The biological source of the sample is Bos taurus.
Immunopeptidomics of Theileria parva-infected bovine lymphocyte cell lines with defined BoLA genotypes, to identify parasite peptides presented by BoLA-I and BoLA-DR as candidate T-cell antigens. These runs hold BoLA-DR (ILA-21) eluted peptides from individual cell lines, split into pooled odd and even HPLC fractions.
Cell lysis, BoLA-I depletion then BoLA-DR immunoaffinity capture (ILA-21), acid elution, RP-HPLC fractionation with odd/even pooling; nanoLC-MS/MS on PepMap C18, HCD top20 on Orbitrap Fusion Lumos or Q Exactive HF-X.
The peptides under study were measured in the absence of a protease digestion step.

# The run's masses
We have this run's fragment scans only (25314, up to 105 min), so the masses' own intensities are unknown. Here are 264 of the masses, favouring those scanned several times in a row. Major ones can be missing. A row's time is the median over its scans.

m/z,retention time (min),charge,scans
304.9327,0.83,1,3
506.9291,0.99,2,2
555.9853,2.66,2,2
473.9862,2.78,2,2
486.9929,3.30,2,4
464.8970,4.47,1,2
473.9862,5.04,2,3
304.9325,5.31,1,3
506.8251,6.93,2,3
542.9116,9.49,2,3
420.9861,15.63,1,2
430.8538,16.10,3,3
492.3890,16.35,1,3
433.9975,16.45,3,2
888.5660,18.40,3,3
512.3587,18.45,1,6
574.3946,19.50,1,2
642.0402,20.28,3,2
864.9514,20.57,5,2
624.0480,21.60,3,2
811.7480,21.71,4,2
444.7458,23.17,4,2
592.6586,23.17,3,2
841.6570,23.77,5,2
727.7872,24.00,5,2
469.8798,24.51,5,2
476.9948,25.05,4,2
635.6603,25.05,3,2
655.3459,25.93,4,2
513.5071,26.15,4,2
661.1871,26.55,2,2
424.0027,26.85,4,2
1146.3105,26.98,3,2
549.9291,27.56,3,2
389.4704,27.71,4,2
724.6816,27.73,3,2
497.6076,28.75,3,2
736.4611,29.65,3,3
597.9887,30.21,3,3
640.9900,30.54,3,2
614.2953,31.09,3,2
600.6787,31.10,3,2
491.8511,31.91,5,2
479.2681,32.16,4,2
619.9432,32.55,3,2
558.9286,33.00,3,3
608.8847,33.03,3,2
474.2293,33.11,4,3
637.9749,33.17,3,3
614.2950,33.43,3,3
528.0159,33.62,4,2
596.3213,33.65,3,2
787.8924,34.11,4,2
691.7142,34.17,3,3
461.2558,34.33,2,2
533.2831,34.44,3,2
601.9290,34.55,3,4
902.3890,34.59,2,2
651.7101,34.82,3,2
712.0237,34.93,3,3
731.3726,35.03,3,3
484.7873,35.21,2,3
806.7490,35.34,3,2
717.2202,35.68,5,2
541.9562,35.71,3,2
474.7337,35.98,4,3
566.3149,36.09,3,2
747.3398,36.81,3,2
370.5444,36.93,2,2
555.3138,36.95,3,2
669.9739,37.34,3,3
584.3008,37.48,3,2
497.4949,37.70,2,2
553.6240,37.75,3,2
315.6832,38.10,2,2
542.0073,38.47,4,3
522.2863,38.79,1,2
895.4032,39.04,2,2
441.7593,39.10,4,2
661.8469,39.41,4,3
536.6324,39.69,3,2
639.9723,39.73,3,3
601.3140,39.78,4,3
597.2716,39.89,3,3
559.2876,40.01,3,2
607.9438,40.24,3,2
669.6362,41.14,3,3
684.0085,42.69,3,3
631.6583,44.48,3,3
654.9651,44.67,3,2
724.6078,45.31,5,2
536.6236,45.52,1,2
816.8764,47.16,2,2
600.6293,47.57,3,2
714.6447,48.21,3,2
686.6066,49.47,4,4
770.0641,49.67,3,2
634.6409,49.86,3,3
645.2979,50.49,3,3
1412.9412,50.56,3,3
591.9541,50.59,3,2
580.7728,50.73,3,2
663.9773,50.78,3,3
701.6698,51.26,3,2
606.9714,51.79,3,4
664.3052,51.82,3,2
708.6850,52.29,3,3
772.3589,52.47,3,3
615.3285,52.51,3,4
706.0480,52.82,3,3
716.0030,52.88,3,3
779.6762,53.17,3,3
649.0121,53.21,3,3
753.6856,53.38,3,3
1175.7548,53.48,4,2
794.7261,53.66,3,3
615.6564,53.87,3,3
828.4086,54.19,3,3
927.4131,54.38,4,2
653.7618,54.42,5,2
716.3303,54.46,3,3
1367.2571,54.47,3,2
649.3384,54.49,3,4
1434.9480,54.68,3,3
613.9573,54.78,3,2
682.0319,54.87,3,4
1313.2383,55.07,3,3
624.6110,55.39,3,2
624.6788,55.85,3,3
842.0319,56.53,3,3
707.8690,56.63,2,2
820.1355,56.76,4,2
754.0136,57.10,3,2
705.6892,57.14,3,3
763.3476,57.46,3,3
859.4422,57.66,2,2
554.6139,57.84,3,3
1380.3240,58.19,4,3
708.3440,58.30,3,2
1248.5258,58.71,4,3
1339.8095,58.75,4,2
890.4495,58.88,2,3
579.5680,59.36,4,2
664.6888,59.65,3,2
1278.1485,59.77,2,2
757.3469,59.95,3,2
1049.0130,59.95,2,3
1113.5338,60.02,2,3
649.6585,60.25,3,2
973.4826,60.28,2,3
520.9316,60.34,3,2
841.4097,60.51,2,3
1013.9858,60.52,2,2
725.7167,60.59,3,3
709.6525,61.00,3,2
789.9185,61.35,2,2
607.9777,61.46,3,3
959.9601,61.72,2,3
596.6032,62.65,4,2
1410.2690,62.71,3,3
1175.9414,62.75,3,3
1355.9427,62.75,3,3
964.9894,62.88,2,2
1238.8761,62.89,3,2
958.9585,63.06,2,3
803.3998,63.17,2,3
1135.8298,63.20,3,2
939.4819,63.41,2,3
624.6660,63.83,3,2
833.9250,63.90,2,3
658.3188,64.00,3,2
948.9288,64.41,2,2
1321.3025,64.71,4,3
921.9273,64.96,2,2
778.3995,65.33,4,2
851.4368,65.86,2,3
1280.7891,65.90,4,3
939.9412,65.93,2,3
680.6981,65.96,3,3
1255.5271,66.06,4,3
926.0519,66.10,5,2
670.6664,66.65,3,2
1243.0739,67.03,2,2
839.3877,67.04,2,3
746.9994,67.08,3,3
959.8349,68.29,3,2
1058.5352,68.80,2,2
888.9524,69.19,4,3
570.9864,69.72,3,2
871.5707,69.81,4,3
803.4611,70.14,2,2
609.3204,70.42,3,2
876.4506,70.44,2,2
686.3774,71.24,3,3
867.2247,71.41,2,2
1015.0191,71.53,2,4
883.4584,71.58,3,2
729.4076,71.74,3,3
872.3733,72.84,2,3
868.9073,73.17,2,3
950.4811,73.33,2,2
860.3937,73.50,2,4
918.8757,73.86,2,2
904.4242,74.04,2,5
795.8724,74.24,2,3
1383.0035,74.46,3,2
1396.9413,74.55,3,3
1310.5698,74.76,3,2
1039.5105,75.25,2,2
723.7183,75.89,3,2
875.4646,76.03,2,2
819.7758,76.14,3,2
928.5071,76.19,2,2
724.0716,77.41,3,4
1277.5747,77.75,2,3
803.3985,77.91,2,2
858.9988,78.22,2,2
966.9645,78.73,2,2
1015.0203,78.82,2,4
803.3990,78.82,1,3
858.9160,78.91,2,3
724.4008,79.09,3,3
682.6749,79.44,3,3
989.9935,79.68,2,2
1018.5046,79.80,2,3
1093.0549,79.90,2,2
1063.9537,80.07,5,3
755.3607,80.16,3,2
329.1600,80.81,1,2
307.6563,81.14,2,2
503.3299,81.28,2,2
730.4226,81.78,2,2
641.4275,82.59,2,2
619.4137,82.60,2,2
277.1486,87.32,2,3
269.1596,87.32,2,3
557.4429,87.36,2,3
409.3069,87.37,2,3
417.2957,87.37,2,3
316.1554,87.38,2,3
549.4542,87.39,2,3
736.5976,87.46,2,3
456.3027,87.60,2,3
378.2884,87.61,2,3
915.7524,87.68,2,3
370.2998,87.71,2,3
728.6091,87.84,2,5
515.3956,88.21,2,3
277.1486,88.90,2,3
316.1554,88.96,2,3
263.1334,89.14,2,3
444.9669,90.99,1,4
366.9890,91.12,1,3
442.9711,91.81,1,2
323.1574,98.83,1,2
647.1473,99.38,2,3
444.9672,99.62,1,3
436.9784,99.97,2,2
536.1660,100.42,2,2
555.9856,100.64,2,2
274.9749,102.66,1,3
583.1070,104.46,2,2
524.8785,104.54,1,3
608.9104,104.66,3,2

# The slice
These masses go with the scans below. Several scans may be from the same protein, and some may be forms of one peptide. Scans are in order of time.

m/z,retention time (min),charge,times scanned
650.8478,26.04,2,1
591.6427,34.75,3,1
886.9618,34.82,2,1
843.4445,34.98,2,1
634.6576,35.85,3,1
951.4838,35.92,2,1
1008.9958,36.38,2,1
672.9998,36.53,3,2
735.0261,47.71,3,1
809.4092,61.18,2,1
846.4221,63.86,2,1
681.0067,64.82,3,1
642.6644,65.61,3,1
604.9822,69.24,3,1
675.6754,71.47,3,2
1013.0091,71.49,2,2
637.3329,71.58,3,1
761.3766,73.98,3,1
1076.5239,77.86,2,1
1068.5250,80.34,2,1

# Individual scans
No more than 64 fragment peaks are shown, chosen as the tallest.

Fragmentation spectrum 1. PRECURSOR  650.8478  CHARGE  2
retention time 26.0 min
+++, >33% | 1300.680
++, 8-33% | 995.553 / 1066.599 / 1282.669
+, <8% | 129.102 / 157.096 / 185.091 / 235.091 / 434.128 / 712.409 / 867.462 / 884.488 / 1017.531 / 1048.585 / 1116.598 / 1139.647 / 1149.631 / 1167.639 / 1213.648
Labelled peaks:
- 157.096: a2
- 185.091: b2
- 235.091: y2
- 867.462: b8
- 995.553: b9
- 1017.531: y9
- 1048.585: b10-H2O
- 1066.599: b10
- 1116.598: y10
- 1139.647: a11
- 1149.631: b11-H2O
- 1167.639: b11
- 1213.648: y11
- 1300.680: p
Best candidate: SPVGQRIEKATD, probability 99%

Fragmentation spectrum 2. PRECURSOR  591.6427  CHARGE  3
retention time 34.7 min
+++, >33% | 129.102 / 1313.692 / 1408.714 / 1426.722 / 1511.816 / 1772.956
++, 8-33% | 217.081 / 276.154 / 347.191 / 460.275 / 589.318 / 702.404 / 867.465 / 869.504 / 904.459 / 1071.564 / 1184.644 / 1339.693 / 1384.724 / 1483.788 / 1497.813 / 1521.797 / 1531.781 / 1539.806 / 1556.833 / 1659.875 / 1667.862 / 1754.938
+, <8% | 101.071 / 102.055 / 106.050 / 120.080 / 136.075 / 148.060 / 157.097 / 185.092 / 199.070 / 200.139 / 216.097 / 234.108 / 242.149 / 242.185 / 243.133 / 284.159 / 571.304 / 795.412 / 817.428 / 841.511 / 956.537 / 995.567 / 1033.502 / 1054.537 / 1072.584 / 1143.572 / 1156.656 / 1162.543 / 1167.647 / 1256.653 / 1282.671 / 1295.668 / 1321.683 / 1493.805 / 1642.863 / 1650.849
Compared with scan 1, this peptide measures about 472.23 Da heavier. The peaks in common include that scan's b2, b8, b9 and b11.
Labelled peaks:
- 101.071: Q immonium
- 102.055: E immonium
- 106.050: y1
- 157.097: a2
- 185.092: b2
- 216.097: y2-H2O
- 217.081: y2-NH3
- 234.108: y2
- 284.159: b3
- 347.191: y3
- 867.465: b8
- 995.567: b9
- 1167.647: b11
- 1282.671: b12
- 1321.683: b13-H2O
- 1339.693: b13
- 1408.714: b14-H2O
- 1426.722: b14
- 1511.816: a15
- 1521.797: b15-H2O
- 1539.806: b15
- 1650.849: b16-NH3
- 1667.862: b16
Best candidate: SPVGQRIEKATDGSLQS, probability 99%
Looks chimeric with: LKKLQEESDLELAKE, charge 3, m/z 591.66; its peaks: y1 148.060, b2 242.185, y2 276.154, y4 460.275, y5 589.318, y6 702.404, y7 817.428, b7 869.504, y8 904.459, b8 956.537, y9 1033.502, b9 1071.564, y10 1162.543, b10 1184.644, b11 1313.692, b13 1497.813, y13 1531.781, y14 1659.875

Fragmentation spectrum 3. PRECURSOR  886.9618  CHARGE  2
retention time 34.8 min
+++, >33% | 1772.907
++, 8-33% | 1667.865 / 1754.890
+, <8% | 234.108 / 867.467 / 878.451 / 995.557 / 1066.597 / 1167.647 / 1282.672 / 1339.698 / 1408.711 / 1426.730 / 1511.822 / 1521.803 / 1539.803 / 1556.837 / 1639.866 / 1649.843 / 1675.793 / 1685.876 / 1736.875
Same neutral mass as scan 2, at another charge and at about the same time. Recurring here: that scan's b9, b11, b12, b13, b14, b15, b16 and y2.
Labelled peaks:
- 234.108: y2
- 867.467: b8
- 878.451: p-NH3^2+
- 995.557: b9
- 1066.597: b10
- 1167.647: b11
- 1282.672: b12
- 1339.698: b13
- 1408.711: b14-H2O
- 1426.730: b14
- 1511.822: a15
- 1521.803: b15-H2O
- 1539.803: b15
- 1639.866: a16
- 1649.843: b16-H2O
- 1667.865: b16
- 1685.876: y16
- 1772.907: p
Best candidate: SPVGQRIEKATDGSLQS, probability 99%

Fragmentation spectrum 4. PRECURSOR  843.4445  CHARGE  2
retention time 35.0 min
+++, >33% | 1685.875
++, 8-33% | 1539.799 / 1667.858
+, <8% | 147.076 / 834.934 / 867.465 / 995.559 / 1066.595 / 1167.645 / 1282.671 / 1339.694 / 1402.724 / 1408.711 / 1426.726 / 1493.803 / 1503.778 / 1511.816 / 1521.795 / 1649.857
Compared with scan 2, this peptide measures about 87.03 Da lighter. The peaks in common include that scan's b8, b9, b11, b12, b13, b14 and b15. Shifted by that mass: scan 2's y2 to 147.076 (y1 here).
Labelled peaks:
- 147.076: y1
- 834.934: p-NH3^2+
- 867.465: b8
- 995.559: b9
- 1066.595: b10
- 1167.645: b11
- 1282.671: b12
- 1339.694: b13
- 1402.724: y13
- 1408.711: b14-H2O
- 1426.726: b14
- 1511.816: a15
- 1521.795: b15-H2O
- 1539.799: b15
- 1685.875: p
Best candidate: SPVGQRIEKATDGSLQ, probability 99%

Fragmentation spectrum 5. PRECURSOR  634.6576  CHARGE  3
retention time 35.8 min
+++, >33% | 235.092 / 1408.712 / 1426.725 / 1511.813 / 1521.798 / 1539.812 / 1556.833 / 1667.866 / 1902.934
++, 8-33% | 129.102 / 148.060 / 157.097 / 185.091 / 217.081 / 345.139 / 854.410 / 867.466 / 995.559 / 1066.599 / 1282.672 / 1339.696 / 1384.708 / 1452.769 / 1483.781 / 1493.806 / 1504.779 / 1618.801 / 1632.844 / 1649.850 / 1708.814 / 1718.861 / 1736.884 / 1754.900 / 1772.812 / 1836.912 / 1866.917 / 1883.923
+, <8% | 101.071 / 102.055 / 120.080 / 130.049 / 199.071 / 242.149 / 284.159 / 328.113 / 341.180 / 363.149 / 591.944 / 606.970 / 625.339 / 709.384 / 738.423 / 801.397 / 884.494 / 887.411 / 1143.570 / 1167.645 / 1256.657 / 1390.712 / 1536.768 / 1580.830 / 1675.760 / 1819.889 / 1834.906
Compared with scan 3, this peptide measures about 129.04 Da heavier. Recurring here: that scan's b9, b10, b11, b12, b13, b14, b15 and b16. Shifted by that mass: scan 3's y2 to 363.149 (y3 here).
Labelled peaks:
- 101.071: Q immonium
- 102.055: E immonium
- 130.049: y1-H2O
- 148.060: y1
- 157.097: a2
- 185.091: b2
- 217.081: y2-H2O
- 235.092: y2
- 242.149: internal LQ
- 284.159: b3
- 341.180: b4
- 345.139: y3-H2O
- 363.149: y3
- 625.339: b6
- 738.423: b7
- 867.466: b8
- 995.559: b9
- 1066.599: b10
- 1167.645: b11
- 1282.672: b12
- 1339.696: b13
- 1408.712: b14-H2O
- 1426.725: b14
- 1511.813: a15
- 1521.798: b15-H2O
- 1539.812: b15
- 1618.801: y15
- 1649.850: b16-H2O
- 1667.866: b16
- 1736.884: b17-H2O
- 1754.900: b17
Best candidate: SPVGQRIEKATDGSLQSE, probability 99%

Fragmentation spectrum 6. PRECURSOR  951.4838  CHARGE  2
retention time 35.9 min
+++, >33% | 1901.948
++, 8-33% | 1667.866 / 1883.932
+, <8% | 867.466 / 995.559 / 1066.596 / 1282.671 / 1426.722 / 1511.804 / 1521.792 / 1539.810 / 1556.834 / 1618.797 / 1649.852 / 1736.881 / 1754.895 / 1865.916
Same neutral mass as scan 5, at another charge and at about the same time. Recurring here: that scan's b9, b10, b12, b14, b15, b16, b17 and y15.
Labelled peaks:
- 867.466: b8
- 995.559: b9
- 1066.596: b10
- 1282.671: b12
- 1426.722: b14
- 1511.804: a15
- 1521.792: b15-H2O
- 1539.810: b15
- 1618.797: y15
- 1649.852: b16-H2O
- 1667.866: b16
- 1736.881: b17-H2O
- 1754.895: b17
- 1901.948: p
Best candidate: SPVGQRIEKATDGSLQSE, probability 99%

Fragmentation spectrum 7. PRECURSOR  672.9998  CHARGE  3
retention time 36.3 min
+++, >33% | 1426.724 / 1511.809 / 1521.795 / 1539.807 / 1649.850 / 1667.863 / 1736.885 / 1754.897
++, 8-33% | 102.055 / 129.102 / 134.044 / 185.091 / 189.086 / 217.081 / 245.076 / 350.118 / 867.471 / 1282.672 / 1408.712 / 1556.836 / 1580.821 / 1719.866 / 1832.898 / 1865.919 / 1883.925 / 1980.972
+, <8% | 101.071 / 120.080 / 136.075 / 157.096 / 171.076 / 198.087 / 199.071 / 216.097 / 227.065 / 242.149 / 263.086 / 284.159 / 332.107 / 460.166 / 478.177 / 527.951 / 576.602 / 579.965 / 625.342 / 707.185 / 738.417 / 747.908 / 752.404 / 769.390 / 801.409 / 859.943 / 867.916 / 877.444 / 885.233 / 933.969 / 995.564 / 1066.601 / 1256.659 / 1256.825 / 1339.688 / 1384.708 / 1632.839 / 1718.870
Relative to scan 6, this peptide measures about 115.02 Da heavier. Recurring here: scan 6's b8, b9, b10, b12, b14, b15, b16 and b17.
Labelled peaks:
- 101.071: Q immonium
- 102.055: E immonium
- 134.044: y1
- 157.096: a2
- 185.091: b2
- 189.086: internal TD-CO
- 198.087: internal QS-H2O
- 199.071: internal TD-H2O
- 216.097: internal QS
- 217.081: internal TD
- 242.149: internal LQ
- 245.076: y2-H2O
- 263.086: y2
- 284.159: b3
- 332.107: y3-H2O
- 350.118: y3
- 460.166: y4-H2O
- 478.177: y4
- 625.342: b6
- 738.417: b7
- 867.471: b8
- 933.969: b18-NH3^2+
- 995.564: b9
- 1066.601: b10
- 1282.672: b12
- 1339.688: b13
- 1408.712: b14-H2O
- 1426.724: b14
- 1511.809: a15
- 1521.795: b15-H2O
- 1539.807: b15
- 1649.850: b16-H2O
- 1667.863: b16
- 1736.885: b17-H2O
- 1754.897: b17
- 1832.898: y17
- 1865.919: b18-H2O
- 1883.925: b18
Best candidate: SPVGQRIEKATDGSLQSED, probability 99%

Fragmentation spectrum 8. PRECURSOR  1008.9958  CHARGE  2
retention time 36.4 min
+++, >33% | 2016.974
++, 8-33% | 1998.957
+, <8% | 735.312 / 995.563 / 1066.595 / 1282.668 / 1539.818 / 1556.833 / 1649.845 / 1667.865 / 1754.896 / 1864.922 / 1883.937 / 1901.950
Same neutral mass as scan 7, at another charge and at about the same time. The peaks in common include scan 7's b9, b10, b12, b15, b16, b17 and b18.
Labelled peaks:
- 735.312: y7
- 995.563: b9
- 1066.595: b10
- 1282.668: b12
- 1539.818: b15
- 1649.845: b16-H2O
- 1667.865: b16
- 1754.896: b17
- 1883.937: b18
- 2016.974: p
Best candidate: SPVGQRIEKATDGSLQSED, probability 90%

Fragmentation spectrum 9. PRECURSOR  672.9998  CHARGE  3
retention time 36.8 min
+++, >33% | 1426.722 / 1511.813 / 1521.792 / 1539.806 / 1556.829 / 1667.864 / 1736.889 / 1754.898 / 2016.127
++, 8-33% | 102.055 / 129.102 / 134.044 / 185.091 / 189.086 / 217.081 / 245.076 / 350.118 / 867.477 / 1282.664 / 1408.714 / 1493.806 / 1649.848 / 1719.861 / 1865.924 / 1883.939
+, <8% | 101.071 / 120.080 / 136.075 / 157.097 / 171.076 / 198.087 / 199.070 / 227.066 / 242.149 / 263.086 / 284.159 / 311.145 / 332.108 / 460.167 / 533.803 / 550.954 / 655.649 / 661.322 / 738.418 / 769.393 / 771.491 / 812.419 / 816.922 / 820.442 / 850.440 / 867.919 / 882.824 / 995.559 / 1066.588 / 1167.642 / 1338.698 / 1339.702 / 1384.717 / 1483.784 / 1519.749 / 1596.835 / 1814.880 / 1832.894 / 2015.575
The same precursor as scan 7 and at about the same time. Shared peaks include that scan's b15, b16, b17, b18, y1, y2, y3 and y17.
Labelled peaks:
- 101.071: Q immonium
- 102.055: E immonium
- 134.044: y1
- 157.097: a2
- 185.091: b2
- 189.086: internal TD-CO
- 199.070: internal TD-H2O
- 217.081: internal TD
- 242.149: internal LQ
- 245.076: y2-H2O
- 263.086: y2
- 284.159: b3
- 332.108: y3-H2O
- 350.118: y3
- 460.167: y4-H2O
- 533.803: b10^2+
- 738.418: b7
- 850.440: b8-NH3
- 995.559: b9
- 1066.588: b10
- 1167.642: b11
- 1282.664: b12
- 1339.702: b13
- 1408.714: b14-H2O
- 1426.722: b14
- 1511.813: a15
- 1521.792: b15-H2O
- 1539.806: b15
- 1649.848: b16-H2O
- 1667.864: b16
- 1736.889: b17-H2O
- 1754.898: b17
- 1814.880: y17-H2O
- 1832.894: y17
- 1865.924: b18-H2O
- 1883.939: b18
Best candidate: SPVGQRIEKATDGSLQSED, probability 99%

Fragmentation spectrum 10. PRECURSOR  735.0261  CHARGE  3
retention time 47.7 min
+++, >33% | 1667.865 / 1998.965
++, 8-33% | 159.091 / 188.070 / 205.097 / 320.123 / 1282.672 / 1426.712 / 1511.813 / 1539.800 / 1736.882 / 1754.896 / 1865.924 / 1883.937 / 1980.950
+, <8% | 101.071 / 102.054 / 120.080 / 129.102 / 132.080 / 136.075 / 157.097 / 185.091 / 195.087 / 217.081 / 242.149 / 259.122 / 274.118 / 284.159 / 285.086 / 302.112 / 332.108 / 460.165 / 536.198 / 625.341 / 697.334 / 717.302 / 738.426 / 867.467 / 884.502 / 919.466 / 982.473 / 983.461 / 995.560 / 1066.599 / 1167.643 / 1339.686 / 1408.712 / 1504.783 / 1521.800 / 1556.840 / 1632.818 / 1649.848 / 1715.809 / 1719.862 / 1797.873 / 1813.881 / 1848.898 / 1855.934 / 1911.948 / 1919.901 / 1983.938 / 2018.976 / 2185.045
Relative to scan 7, the neutral mass is about 186.08 Da heavier. Shared peaks include scan 7's b10, b12, b13, b14, b15, b16, b17 and b18. Moved by the same mass: scan 7's y1 to 320.123 (y2 here), y3 to 536.198 (y4 here), y17 to 2018.976 (y18 here).
Labelled peaks:
- 101.071: Q immonium
- 102.054: E immonium
- 157.097: a2
- 159.091: W immonium
- 185.091: b2
- 205.097: y1
- 217.081: internal TD
- 242.149: internal LQ
- 284.159: b3
- 302.112: y2-H2O
- 320.123: y2
- 332.108: internal SED
- 460.165: internal QSED
- 536.198: y4
- 625.341: b6
- 738.426: b7
- 867.467: b8
- 995.560: b9
- 1066.599: b10
- 1167.643: b11
- 1282.672: b12
- 1339.686: b13
- 1408.712: b14-H2O
- 1426.712: b14
- 1511.813: a15
- 1521.800: b15-H2O
- 1539.800: b15
- 1649.848: b16-H2O
- 1667.865: b16
- 1736.882: b17-H2O
- 1754.896: b17
- 1855.934: a18
- 1865.924: b18-H2O
- 1883.937: b18
- 1919.901: y17
- 1980.950: b19-H2O
- 1998.965: b19
- 2018.976: y18
Best candidate: SPVGQRIEKATDGSLQSEDW, probability 99%

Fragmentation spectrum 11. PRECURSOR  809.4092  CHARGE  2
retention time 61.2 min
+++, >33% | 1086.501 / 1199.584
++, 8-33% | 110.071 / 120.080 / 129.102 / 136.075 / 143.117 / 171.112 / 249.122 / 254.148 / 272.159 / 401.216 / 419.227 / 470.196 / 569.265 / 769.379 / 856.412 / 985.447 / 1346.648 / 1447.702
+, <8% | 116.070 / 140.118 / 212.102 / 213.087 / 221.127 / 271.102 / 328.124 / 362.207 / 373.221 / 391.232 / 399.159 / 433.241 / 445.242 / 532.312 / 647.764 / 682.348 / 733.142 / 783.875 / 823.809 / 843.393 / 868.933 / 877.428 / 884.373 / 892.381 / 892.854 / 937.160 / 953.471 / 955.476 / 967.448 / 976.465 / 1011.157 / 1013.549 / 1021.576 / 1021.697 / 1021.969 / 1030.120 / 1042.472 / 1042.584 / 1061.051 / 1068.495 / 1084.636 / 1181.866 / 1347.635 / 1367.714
Labelled peaks:
- 110.071: H immonium
- 120.080: F immonium
- 143.117: a2
- 171.112: b2
- 221.127: internal TF-CO
- 249.122: internal TF
- 254.148: b3-H2O
- 271.102: y2
- 272.159: b3
- 328.124: y3
- 362.207: internal TFI
- 391.232: a4
- 399.159: y4
- 401.216: b4-H2O
- 419.227: b4
- 470.196: y5
- 532.312: b5
- 569.265: y6
- 682.348: y7
- 769.379: y8
- 856.412: y9
- 967.448: y10-H2O
- 985.447: y10
- 1068.495: y11-H2O
- 1086.501: y11
- 1199.584: y12
- 1346.648: y13
- 1447.702: y14
Best candidate: AVTFITESSLVAAGHD, probability 99%

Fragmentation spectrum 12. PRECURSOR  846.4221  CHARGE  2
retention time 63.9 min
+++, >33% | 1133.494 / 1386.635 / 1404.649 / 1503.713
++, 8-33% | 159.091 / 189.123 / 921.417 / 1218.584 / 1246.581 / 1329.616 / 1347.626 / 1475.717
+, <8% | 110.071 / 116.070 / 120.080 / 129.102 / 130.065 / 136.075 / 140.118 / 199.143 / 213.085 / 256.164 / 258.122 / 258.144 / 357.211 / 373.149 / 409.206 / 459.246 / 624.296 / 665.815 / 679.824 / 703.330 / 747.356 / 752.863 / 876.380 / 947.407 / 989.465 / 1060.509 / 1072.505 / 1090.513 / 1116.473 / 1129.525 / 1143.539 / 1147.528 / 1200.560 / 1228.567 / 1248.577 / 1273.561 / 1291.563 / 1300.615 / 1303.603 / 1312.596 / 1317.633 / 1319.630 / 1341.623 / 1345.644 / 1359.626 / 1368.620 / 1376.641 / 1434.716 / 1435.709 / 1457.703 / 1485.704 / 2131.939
Labelled peaks:
- 120.080: F immonium
- 159.091: W immonium
- 189.123: y2
- 199.143: internal VV
- 213.085: internal PD
- 256.164: internal GVV
- 258.122: b2
- 258.144: internal TGV
- 357.211: internal TGVV
- 373.149: b3
- 747.356: b6
- 921.417: b8
- 1116.473: b10-NH3
- 1133.494: b10
- 1218.584: a11
- 1228.567: b11-H2O
- 1246.581: b11
- 1319.630: a12
- 1329.616: b12-H2O
- 1347.626: b12
- 1386.635: b13-H2O
- 1404.649: b13
- 1434.716: y14
- 1435.709: y14 isotope
- 1475.717: a14
- 1485.704: b14-H2O
- 1503.713: b14
Best candidate: WADAFRSSPDLTGVVA, probability 99%

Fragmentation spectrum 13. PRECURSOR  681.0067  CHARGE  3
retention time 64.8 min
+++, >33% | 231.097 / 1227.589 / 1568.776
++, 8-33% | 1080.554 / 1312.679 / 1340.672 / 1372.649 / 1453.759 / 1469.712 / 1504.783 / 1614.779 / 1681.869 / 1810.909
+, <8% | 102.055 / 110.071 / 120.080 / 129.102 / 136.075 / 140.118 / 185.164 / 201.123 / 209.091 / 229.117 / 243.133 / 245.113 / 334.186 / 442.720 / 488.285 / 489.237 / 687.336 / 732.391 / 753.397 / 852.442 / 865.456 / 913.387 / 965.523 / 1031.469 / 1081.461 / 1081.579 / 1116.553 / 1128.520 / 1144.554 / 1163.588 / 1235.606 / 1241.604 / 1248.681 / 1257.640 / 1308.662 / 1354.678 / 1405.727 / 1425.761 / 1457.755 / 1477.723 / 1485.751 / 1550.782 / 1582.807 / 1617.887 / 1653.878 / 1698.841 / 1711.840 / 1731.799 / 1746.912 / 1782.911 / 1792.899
Labelled peaks:
- 102.055: E immonium
- 110.071: H immonium
- 136.075: Y immonium
- 201.123: internal LD-CO
- 229.117: internal LD
- 231.097: y2
- 243.133: internal LE
- 334.186: b3
- 489.237: internal LDM[Oxidation]I
- 852.442: b7
- 965.523: b8
- 1080.554: b9
- 1163.588: b10-CH4SO
- 1227.589: b10
- 1312.679: a11
- 1340.672: b11
- 1425.761: a12
- 1453.759: b12
- 1504.783: b13-CH4SO
- 1550.782: b13-H2O
- 1568.776: b13
- 1653.878: a14
- 1681.869: b14
- 1746.912: b15-CH4SO
- 1782.911: a15
- 1792.899: b15-H2O
- 1810.909: b15
Best candidate: VPHYRQALDM[Oxidation]ILDLEPD, probability 99%

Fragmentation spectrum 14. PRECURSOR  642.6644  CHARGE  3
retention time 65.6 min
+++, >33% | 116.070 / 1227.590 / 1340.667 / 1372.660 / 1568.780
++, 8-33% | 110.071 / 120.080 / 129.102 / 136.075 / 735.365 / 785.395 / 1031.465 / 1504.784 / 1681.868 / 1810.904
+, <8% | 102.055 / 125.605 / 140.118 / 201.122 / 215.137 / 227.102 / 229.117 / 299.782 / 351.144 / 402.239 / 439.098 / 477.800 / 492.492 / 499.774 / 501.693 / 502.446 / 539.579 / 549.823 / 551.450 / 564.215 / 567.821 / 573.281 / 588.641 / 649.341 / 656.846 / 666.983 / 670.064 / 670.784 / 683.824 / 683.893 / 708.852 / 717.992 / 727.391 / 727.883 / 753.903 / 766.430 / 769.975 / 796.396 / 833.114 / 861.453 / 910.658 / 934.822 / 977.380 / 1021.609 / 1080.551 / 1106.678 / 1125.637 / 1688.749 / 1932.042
Compared with scan 13, this peptide measures about 115.03 Da lighter. The peaks in common include that scan's b9, b10, b11, b13, b14 and b15. Shifted by that mass: that scan's y2 to 116.070 (y1 here).
Labelled peaks:
- 102.055: E immonium
- 110.071: H immonium
- 116.070: y1
- 136.075: Y immonium
- 201.122: internal LD-CO
- 227.102: y2-H2O
- 229.117: internal LD
- 1080.551: b9
- 1227.590: b10
- 1340.667: b11
- 1504.784: b13-CH4SO
- 1568.780: b13
- 1681.868: b14
- 1810.904: b15
Best candidate: VPHYRQALDM[Oxidation]ILDLEP, probability 90%

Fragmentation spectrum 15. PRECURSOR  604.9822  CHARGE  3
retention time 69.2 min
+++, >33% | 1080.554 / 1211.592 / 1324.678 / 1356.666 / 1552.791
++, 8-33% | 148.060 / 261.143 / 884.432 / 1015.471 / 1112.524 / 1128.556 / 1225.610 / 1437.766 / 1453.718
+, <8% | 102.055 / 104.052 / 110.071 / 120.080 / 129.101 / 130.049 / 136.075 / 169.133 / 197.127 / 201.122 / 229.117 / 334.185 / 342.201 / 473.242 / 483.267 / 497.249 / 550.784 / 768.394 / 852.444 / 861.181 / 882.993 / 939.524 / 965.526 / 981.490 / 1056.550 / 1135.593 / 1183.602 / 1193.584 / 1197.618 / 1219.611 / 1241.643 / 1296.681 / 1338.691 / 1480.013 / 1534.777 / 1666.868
Against scan 13, the neutral mass is about 228.07 Da lighter. Recurring here: scan 13's b3, b7, b8 and b9.
Labelled peaks:
- 102.055: E immonium
- 104.052: M immonium
- 110.071: H immonium
- 130.049: y1-H2O
- 136.075: Y immonium
- 148.060: y1
- 169.133: a2
- 197.127: b2
- 201.122: internal LD-CO
- 229.117: internal LD
- 261.143: y2
- 334.185: b3
- 342.201: internal ILD
- 473.242: internal LDMI
- 483.267: b8^2+
- 497.249: b4
- 852.444: b7
- 965.526: b8
- 1080.554: b9
- 1183.602: a10
- 1193.584: b10-H2O
- 1211.592: b10
- 1296.681: a11
- 1324.678: b11
- 1437.766: b12
- 1534.777: b13-H2O
- 1552.791: b13
Best candidate: VPHYRQALDMILDLE, probability 99%

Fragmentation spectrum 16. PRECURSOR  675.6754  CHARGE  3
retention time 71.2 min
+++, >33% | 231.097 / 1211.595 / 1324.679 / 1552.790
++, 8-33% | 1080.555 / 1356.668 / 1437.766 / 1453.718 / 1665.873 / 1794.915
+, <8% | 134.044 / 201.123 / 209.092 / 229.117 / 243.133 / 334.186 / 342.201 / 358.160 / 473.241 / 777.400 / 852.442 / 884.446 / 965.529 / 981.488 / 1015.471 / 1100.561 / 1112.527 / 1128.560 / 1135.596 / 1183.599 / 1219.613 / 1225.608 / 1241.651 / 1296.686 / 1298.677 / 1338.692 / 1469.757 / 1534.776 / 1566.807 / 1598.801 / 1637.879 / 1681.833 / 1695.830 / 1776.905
Compared with scan 13, this peptide measures about 15.99 Da lighter. Shared peaks include that scan's b3, b7, b8, b9 and y2. Shifted by that mass: that scan's b10 to 1211.595, b11 to 1324.679, b12 to 1437.766, b13 to 1552.790, b14 to 1665.873.
Labelled peaks:
- 134.044: y1
- 201.123: internal LD-CO
- 229.117: internal LD
- 231.097: y2
- 243.133: internal LE
- 334.186: b3
- 342.201: internal ILD
- 358.160: internal DLE
- 473.241: internal LDMI
- 852.442: b7
- 965.529: b8
- 1080.555: b9
- 1183.599: a10
- 1211.595: b10
- 1296.686: a11
- 1324.679: b11
- 1437.766: b12
- 1534.776: b13-H2O
- 1552.790: b13
- 1637.879: a14
- 1665.873: b14
- 1776.905: b15-H2O
- 1794.915: b15
Best candidate: VPHYRQALDMILDLEPD, probability 99%

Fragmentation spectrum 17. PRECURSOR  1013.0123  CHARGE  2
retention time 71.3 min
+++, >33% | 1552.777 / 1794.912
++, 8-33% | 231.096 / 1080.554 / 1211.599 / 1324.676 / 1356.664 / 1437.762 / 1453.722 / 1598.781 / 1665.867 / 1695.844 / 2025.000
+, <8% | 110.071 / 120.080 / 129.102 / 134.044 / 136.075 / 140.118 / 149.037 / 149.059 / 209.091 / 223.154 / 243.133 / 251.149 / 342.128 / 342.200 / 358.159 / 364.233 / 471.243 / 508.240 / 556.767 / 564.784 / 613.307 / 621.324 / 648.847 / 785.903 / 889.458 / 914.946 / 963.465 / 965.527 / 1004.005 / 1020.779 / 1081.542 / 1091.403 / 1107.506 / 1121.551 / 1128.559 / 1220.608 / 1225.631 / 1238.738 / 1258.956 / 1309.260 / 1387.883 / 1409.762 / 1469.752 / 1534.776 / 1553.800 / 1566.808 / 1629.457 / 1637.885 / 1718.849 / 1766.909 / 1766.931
The same neutral mass as scan 16, in a different charge state and at about the same time. Recurring here: scan 16's b10, b11, b12, b13, b14, b15, y1 and y2.
Labelled peaks:
- 110.071: H immonium
- 134.044: y1
- 136.075: Y immonium
- 231.096: y2
- 243.133: internal LE
- 342.128: y3-H2O
- 342.200: internal ILD
- 358.159: internal DLE
- 471.243: internal LDLE
- 914.946: y15^2+
- 963.465: y16^2+
- 965.527: b8
- 1004.005: p-H2O^2+
- 1080.554: b9
- 1211.599: b10
- 1324.676: b11
- 1409.762: a12
- 1437.762: b12
- 1534.776: b13-H2O
- 1552.777: b13
- 1637.885: a14
- 1665.867: b14
- 1766.909: a15
- 1794.912: b15
- 2025.000: p
Best candidate: VPHYRQALDMILDLEPD, probability 99%

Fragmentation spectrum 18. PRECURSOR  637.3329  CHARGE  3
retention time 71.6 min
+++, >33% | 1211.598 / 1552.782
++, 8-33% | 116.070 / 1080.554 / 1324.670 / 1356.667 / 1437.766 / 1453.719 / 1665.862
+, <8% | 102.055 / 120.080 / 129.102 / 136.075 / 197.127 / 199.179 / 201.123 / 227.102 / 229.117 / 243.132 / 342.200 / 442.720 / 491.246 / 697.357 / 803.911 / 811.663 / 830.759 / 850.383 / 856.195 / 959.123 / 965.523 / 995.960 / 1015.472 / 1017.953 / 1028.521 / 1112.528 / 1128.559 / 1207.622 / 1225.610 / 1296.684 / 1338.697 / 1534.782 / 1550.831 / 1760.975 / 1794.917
Relative to scan 14, the neutral mass is about 15.99 Da lighter. The peaks in common include that scan's b9 and y1. Moved by the same mass: scan 14's b10 to 1211.598, b11 to 1324.670, b13 to 1552.782, b14 to 1665.862, b15 to 1794.917.
Labelled peaks:
- 102.055: E immonium
- 116.070: y1
- 136.075: Y immonium
- 197.127: b2
- 201.123: internal LD-CO
- 227.102: y2-H2O
- 229.117: internal LD
- 243.132: internal LE
- 342.200: internal ILD
- 965.523: b8
- 1080.554: b9
- 1211.598: b10
- 1296.684: a11
- 1324.670: b11
- 1437.766: b12
- 1534.782: b13-H2O
- 1552.782: b13
- 1665.862: b14
- 1794.917: b15
Best candidate: VPHYRQALDMILDLEP, probability 99%

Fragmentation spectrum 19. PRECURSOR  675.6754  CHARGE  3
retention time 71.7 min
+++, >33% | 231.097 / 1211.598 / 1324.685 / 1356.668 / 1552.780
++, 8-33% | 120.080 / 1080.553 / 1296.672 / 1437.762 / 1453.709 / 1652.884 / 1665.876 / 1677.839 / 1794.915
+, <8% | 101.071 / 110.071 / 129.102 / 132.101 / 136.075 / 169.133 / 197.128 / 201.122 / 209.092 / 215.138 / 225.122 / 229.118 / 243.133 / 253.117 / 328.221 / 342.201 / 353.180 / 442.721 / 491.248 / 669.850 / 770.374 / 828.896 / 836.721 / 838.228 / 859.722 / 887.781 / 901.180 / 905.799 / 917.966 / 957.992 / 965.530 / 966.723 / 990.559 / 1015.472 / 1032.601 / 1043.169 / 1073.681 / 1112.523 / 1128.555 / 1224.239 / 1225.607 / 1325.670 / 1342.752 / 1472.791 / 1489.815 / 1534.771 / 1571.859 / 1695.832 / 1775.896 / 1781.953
The same precursor as scan 16. Shared peaks include that scan's b9, b10, b11, b12, b13, b14, b15 and y2.
Labelled peaks:
- 101.071: Q immonium
- 110.071: H immonium
- 136.075: Y immonium
- 169.133: a2
- 197.128: b2
- 201.122: internal LD-CO
- 215.138: internal LE-CO
- 225.122: internal LE-H2O
- 229.118: internal LD
- 231.097: y2
- 243.133: internal LE
- 342.201: internal ILD
- 965.530: b8
- 1080.553: b9
- 1211.598: b10
- 1324.685: b11
- 1437.762: b12
- 1534.771: b13-H2O
- 1552.780: b13
- 1665.876: b14
- 1794.915: b15
Best candidate: VPHYRQALDMILDLEPD, probability 99%

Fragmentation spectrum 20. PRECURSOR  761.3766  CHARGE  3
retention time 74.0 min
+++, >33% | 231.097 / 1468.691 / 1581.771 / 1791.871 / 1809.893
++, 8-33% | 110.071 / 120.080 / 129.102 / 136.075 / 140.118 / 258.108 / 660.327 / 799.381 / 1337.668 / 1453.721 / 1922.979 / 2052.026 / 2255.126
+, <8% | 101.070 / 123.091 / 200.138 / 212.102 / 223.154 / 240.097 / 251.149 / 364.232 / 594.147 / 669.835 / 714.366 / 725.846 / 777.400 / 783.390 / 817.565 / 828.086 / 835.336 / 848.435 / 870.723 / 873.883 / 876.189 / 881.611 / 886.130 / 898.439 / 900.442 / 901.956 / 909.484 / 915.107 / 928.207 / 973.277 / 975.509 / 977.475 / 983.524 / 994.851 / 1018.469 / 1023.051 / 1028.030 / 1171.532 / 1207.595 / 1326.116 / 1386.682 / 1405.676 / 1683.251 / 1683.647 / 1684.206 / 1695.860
Relative to scan 17, this peptide measures about 257.10 Da heavier. Shared peaks include scan 17's y2. Shifted by that mass: that scan's b9 to 1337.668 (b11 here), b10 to 1468.691 (b12 here), b11 to 1581.771 (b13 here), b13 to 1809.893 (b15 here), b14 to 1922.979 (b16 here).
Labelled peaks:
- 101.070: Q immonium
- 110.071: H immonium
- 136.075: Y immonium
- 231.097: y2
- 240.097: b2-H2O
- 258.108: b2
- 660.327: b11-H2O^2+
- 725.846: b12-H2O^2+
- 1337.668: b11
- 1468.691: b12
- 1581.771: b13
- 1791.871: b15-H2O
- 1809.893: b15
- 1922.979: b16
- 2052.026: b17
Best candidate: EQVPHYRQALDMILDLEPD, probability 90%

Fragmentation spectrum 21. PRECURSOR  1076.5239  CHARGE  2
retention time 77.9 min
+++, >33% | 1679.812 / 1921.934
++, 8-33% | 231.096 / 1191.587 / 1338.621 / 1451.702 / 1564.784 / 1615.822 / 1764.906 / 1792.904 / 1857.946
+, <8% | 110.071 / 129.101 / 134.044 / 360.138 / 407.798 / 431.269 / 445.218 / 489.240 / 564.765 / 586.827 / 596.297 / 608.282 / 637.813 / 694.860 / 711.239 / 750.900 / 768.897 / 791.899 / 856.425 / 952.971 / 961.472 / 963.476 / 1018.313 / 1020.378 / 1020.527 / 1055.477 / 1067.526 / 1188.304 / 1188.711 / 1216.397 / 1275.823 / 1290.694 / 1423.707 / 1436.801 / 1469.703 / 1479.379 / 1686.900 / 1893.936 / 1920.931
Relative to scan 13, the neutral mass is about 111.03 Da heavier. Recurring here: scan 13's y2. Shifted by that mass: that scan's b3 to 445.218 (b4 here), b7 to 963.476 (b8 here), b9 to 1191.587 (b10 here), b10 to 1338.621 (b11 here), b11 to 1451.702 (b12 here).
Labelled peaks:
- 110.071: H immonium
- 134.044: y1
- 231.096: y2
- 360.138: y3
- 445.218: b4
- 489.240: internal LDM[Oxidation]I
- 596.297: b10^2+
- 608.282: b5
- 952.971: b16-NH3^2+
- 963.476: b8
- 1067.526: p-H2O^2+
- 1191.587: b10
- 1338.621: b11
- 1423.707: a12
- 1451.702: b12
- 1564.784: b13
- 1615.822: b14-CH4SO
- 1679.812: b14
- 1764.906: a15
- 1792.904: b15
- 1857.946: b16-CH4SO
- 1893.936: a16
- 1921.934: b16
Best candidate: [Gln->pyro-Glu]-QVPHYRQALDM[Oxidation]ILDLEPD, probability 99%

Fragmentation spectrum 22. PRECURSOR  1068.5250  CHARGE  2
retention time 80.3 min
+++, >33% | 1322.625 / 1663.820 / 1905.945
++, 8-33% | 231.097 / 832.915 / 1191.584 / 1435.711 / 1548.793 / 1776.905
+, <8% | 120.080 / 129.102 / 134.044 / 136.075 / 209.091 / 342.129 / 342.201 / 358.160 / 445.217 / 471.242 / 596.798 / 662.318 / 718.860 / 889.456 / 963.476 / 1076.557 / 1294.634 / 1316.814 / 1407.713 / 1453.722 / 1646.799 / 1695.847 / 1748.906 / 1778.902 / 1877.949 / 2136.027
Relative to scan 21, the neutral mass is about 16.00 Da lighter. Recurring here: scan 21's b4, b8, b10, y1 and y2. Shifted by that mass: scan 21's b11 to 1322.625, b12 to 1435.711, b13 to 1548.793, b14 to 1663.820, b15 to 1776.905.
Labelled peaks:
- 134.044: y1
- 136.075: Y immonium
- 231.097: y2
- 342.129: y3-H2O
- 342.201: internal ILD
- 358.160: internal DLE
- 445.217: b4
- 471.242: internal LDLE
- 963.476: b8
- 1076.557: b9
- 1191.584: b10
- 1294.634: a11
- 1322.625: b11
- 1407.713: a12
- 1435.711: b12
- 1548.793: b13
- 1646.799: b14-NH3
- 1663.820: b14
- 1748.906: a15
- 1776.905: b15
- 1877.949: a16
- 1905.945: b16
- 2136.027: p
Best candidate: [Gln->pyro-Glu]-QVPHYRQALDMILDLEPD, probability 99%

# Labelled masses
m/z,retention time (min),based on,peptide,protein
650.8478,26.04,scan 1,SPVGQRIEKATD,TOM1
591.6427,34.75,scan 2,SPVGQRIEKATDGSLQS,TOM1
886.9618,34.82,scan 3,SPVGQRIEKATDGSLQS,TOM1
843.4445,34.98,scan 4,SPVGQRIEKATDGSLQ,TOM1
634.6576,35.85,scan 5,SPVGQRIEKATDGSLQSE,TOM1
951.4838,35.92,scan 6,SPVGQRIEKATDGSLQSE,TOM1
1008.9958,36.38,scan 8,SPVGQRIEKATDGSLQSED,TOM1
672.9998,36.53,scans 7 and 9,SPVGQRIEKATDGSLQSED,TOM1
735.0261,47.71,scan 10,SPVGQRIEKATDGSLQSEDW,TOM1
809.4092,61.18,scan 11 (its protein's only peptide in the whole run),AVTFITESSLVAAGHD,ARPC1B (rests on one peptide)
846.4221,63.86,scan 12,WADAFRSSPDLTGVVA,TOM1
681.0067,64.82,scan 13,VPHYRQALDM[Oxidation]ILDLEPD,CSNK2B
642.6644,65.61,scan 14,VPHYRQALDM[Oxidation]ILDLEP,CSNK2B
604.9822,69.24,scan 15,VPHYRQALDMILDLE,CSNK2B
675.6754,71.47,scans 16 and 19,VPHYRQALDMILDLEPD,CSNK2B
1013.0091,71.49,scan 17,VPHYRQALDMILDLEPD,CSNK2B
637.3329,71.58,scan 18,VPHYRQALDMILDLEP,CSNK2B
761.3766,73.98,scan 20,EQVPHYRQALDMILDLEPD,CSNK2B
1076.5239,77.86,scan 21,[Gln->pyro-Glu]-QVPHYRQALDM[Oxidation]ILDLEPD,CSNK2B
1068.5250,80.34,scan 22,[Gln->pyro-Glu]-QVPHYRQALDMILDLEPD,CSNK2B

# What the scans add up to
- Scans 1, 2, 3, 4, 5, 6, 7, 8, 9, 10 and 12: 7 peptides of Target of myb1 membrane trafficking protein (TOM1, A0A3Q1MAL1). These scans cover residues 11-30 and 124-139 of its 510 residues.
- Scans 13, 14, 15, 16, 17, 18, 19, 20, 21 and 22: 5 peptides of Casein kinase II subunit beta (CSNK2B, P67868). These scans cover residues 41-59 of its 215 residues.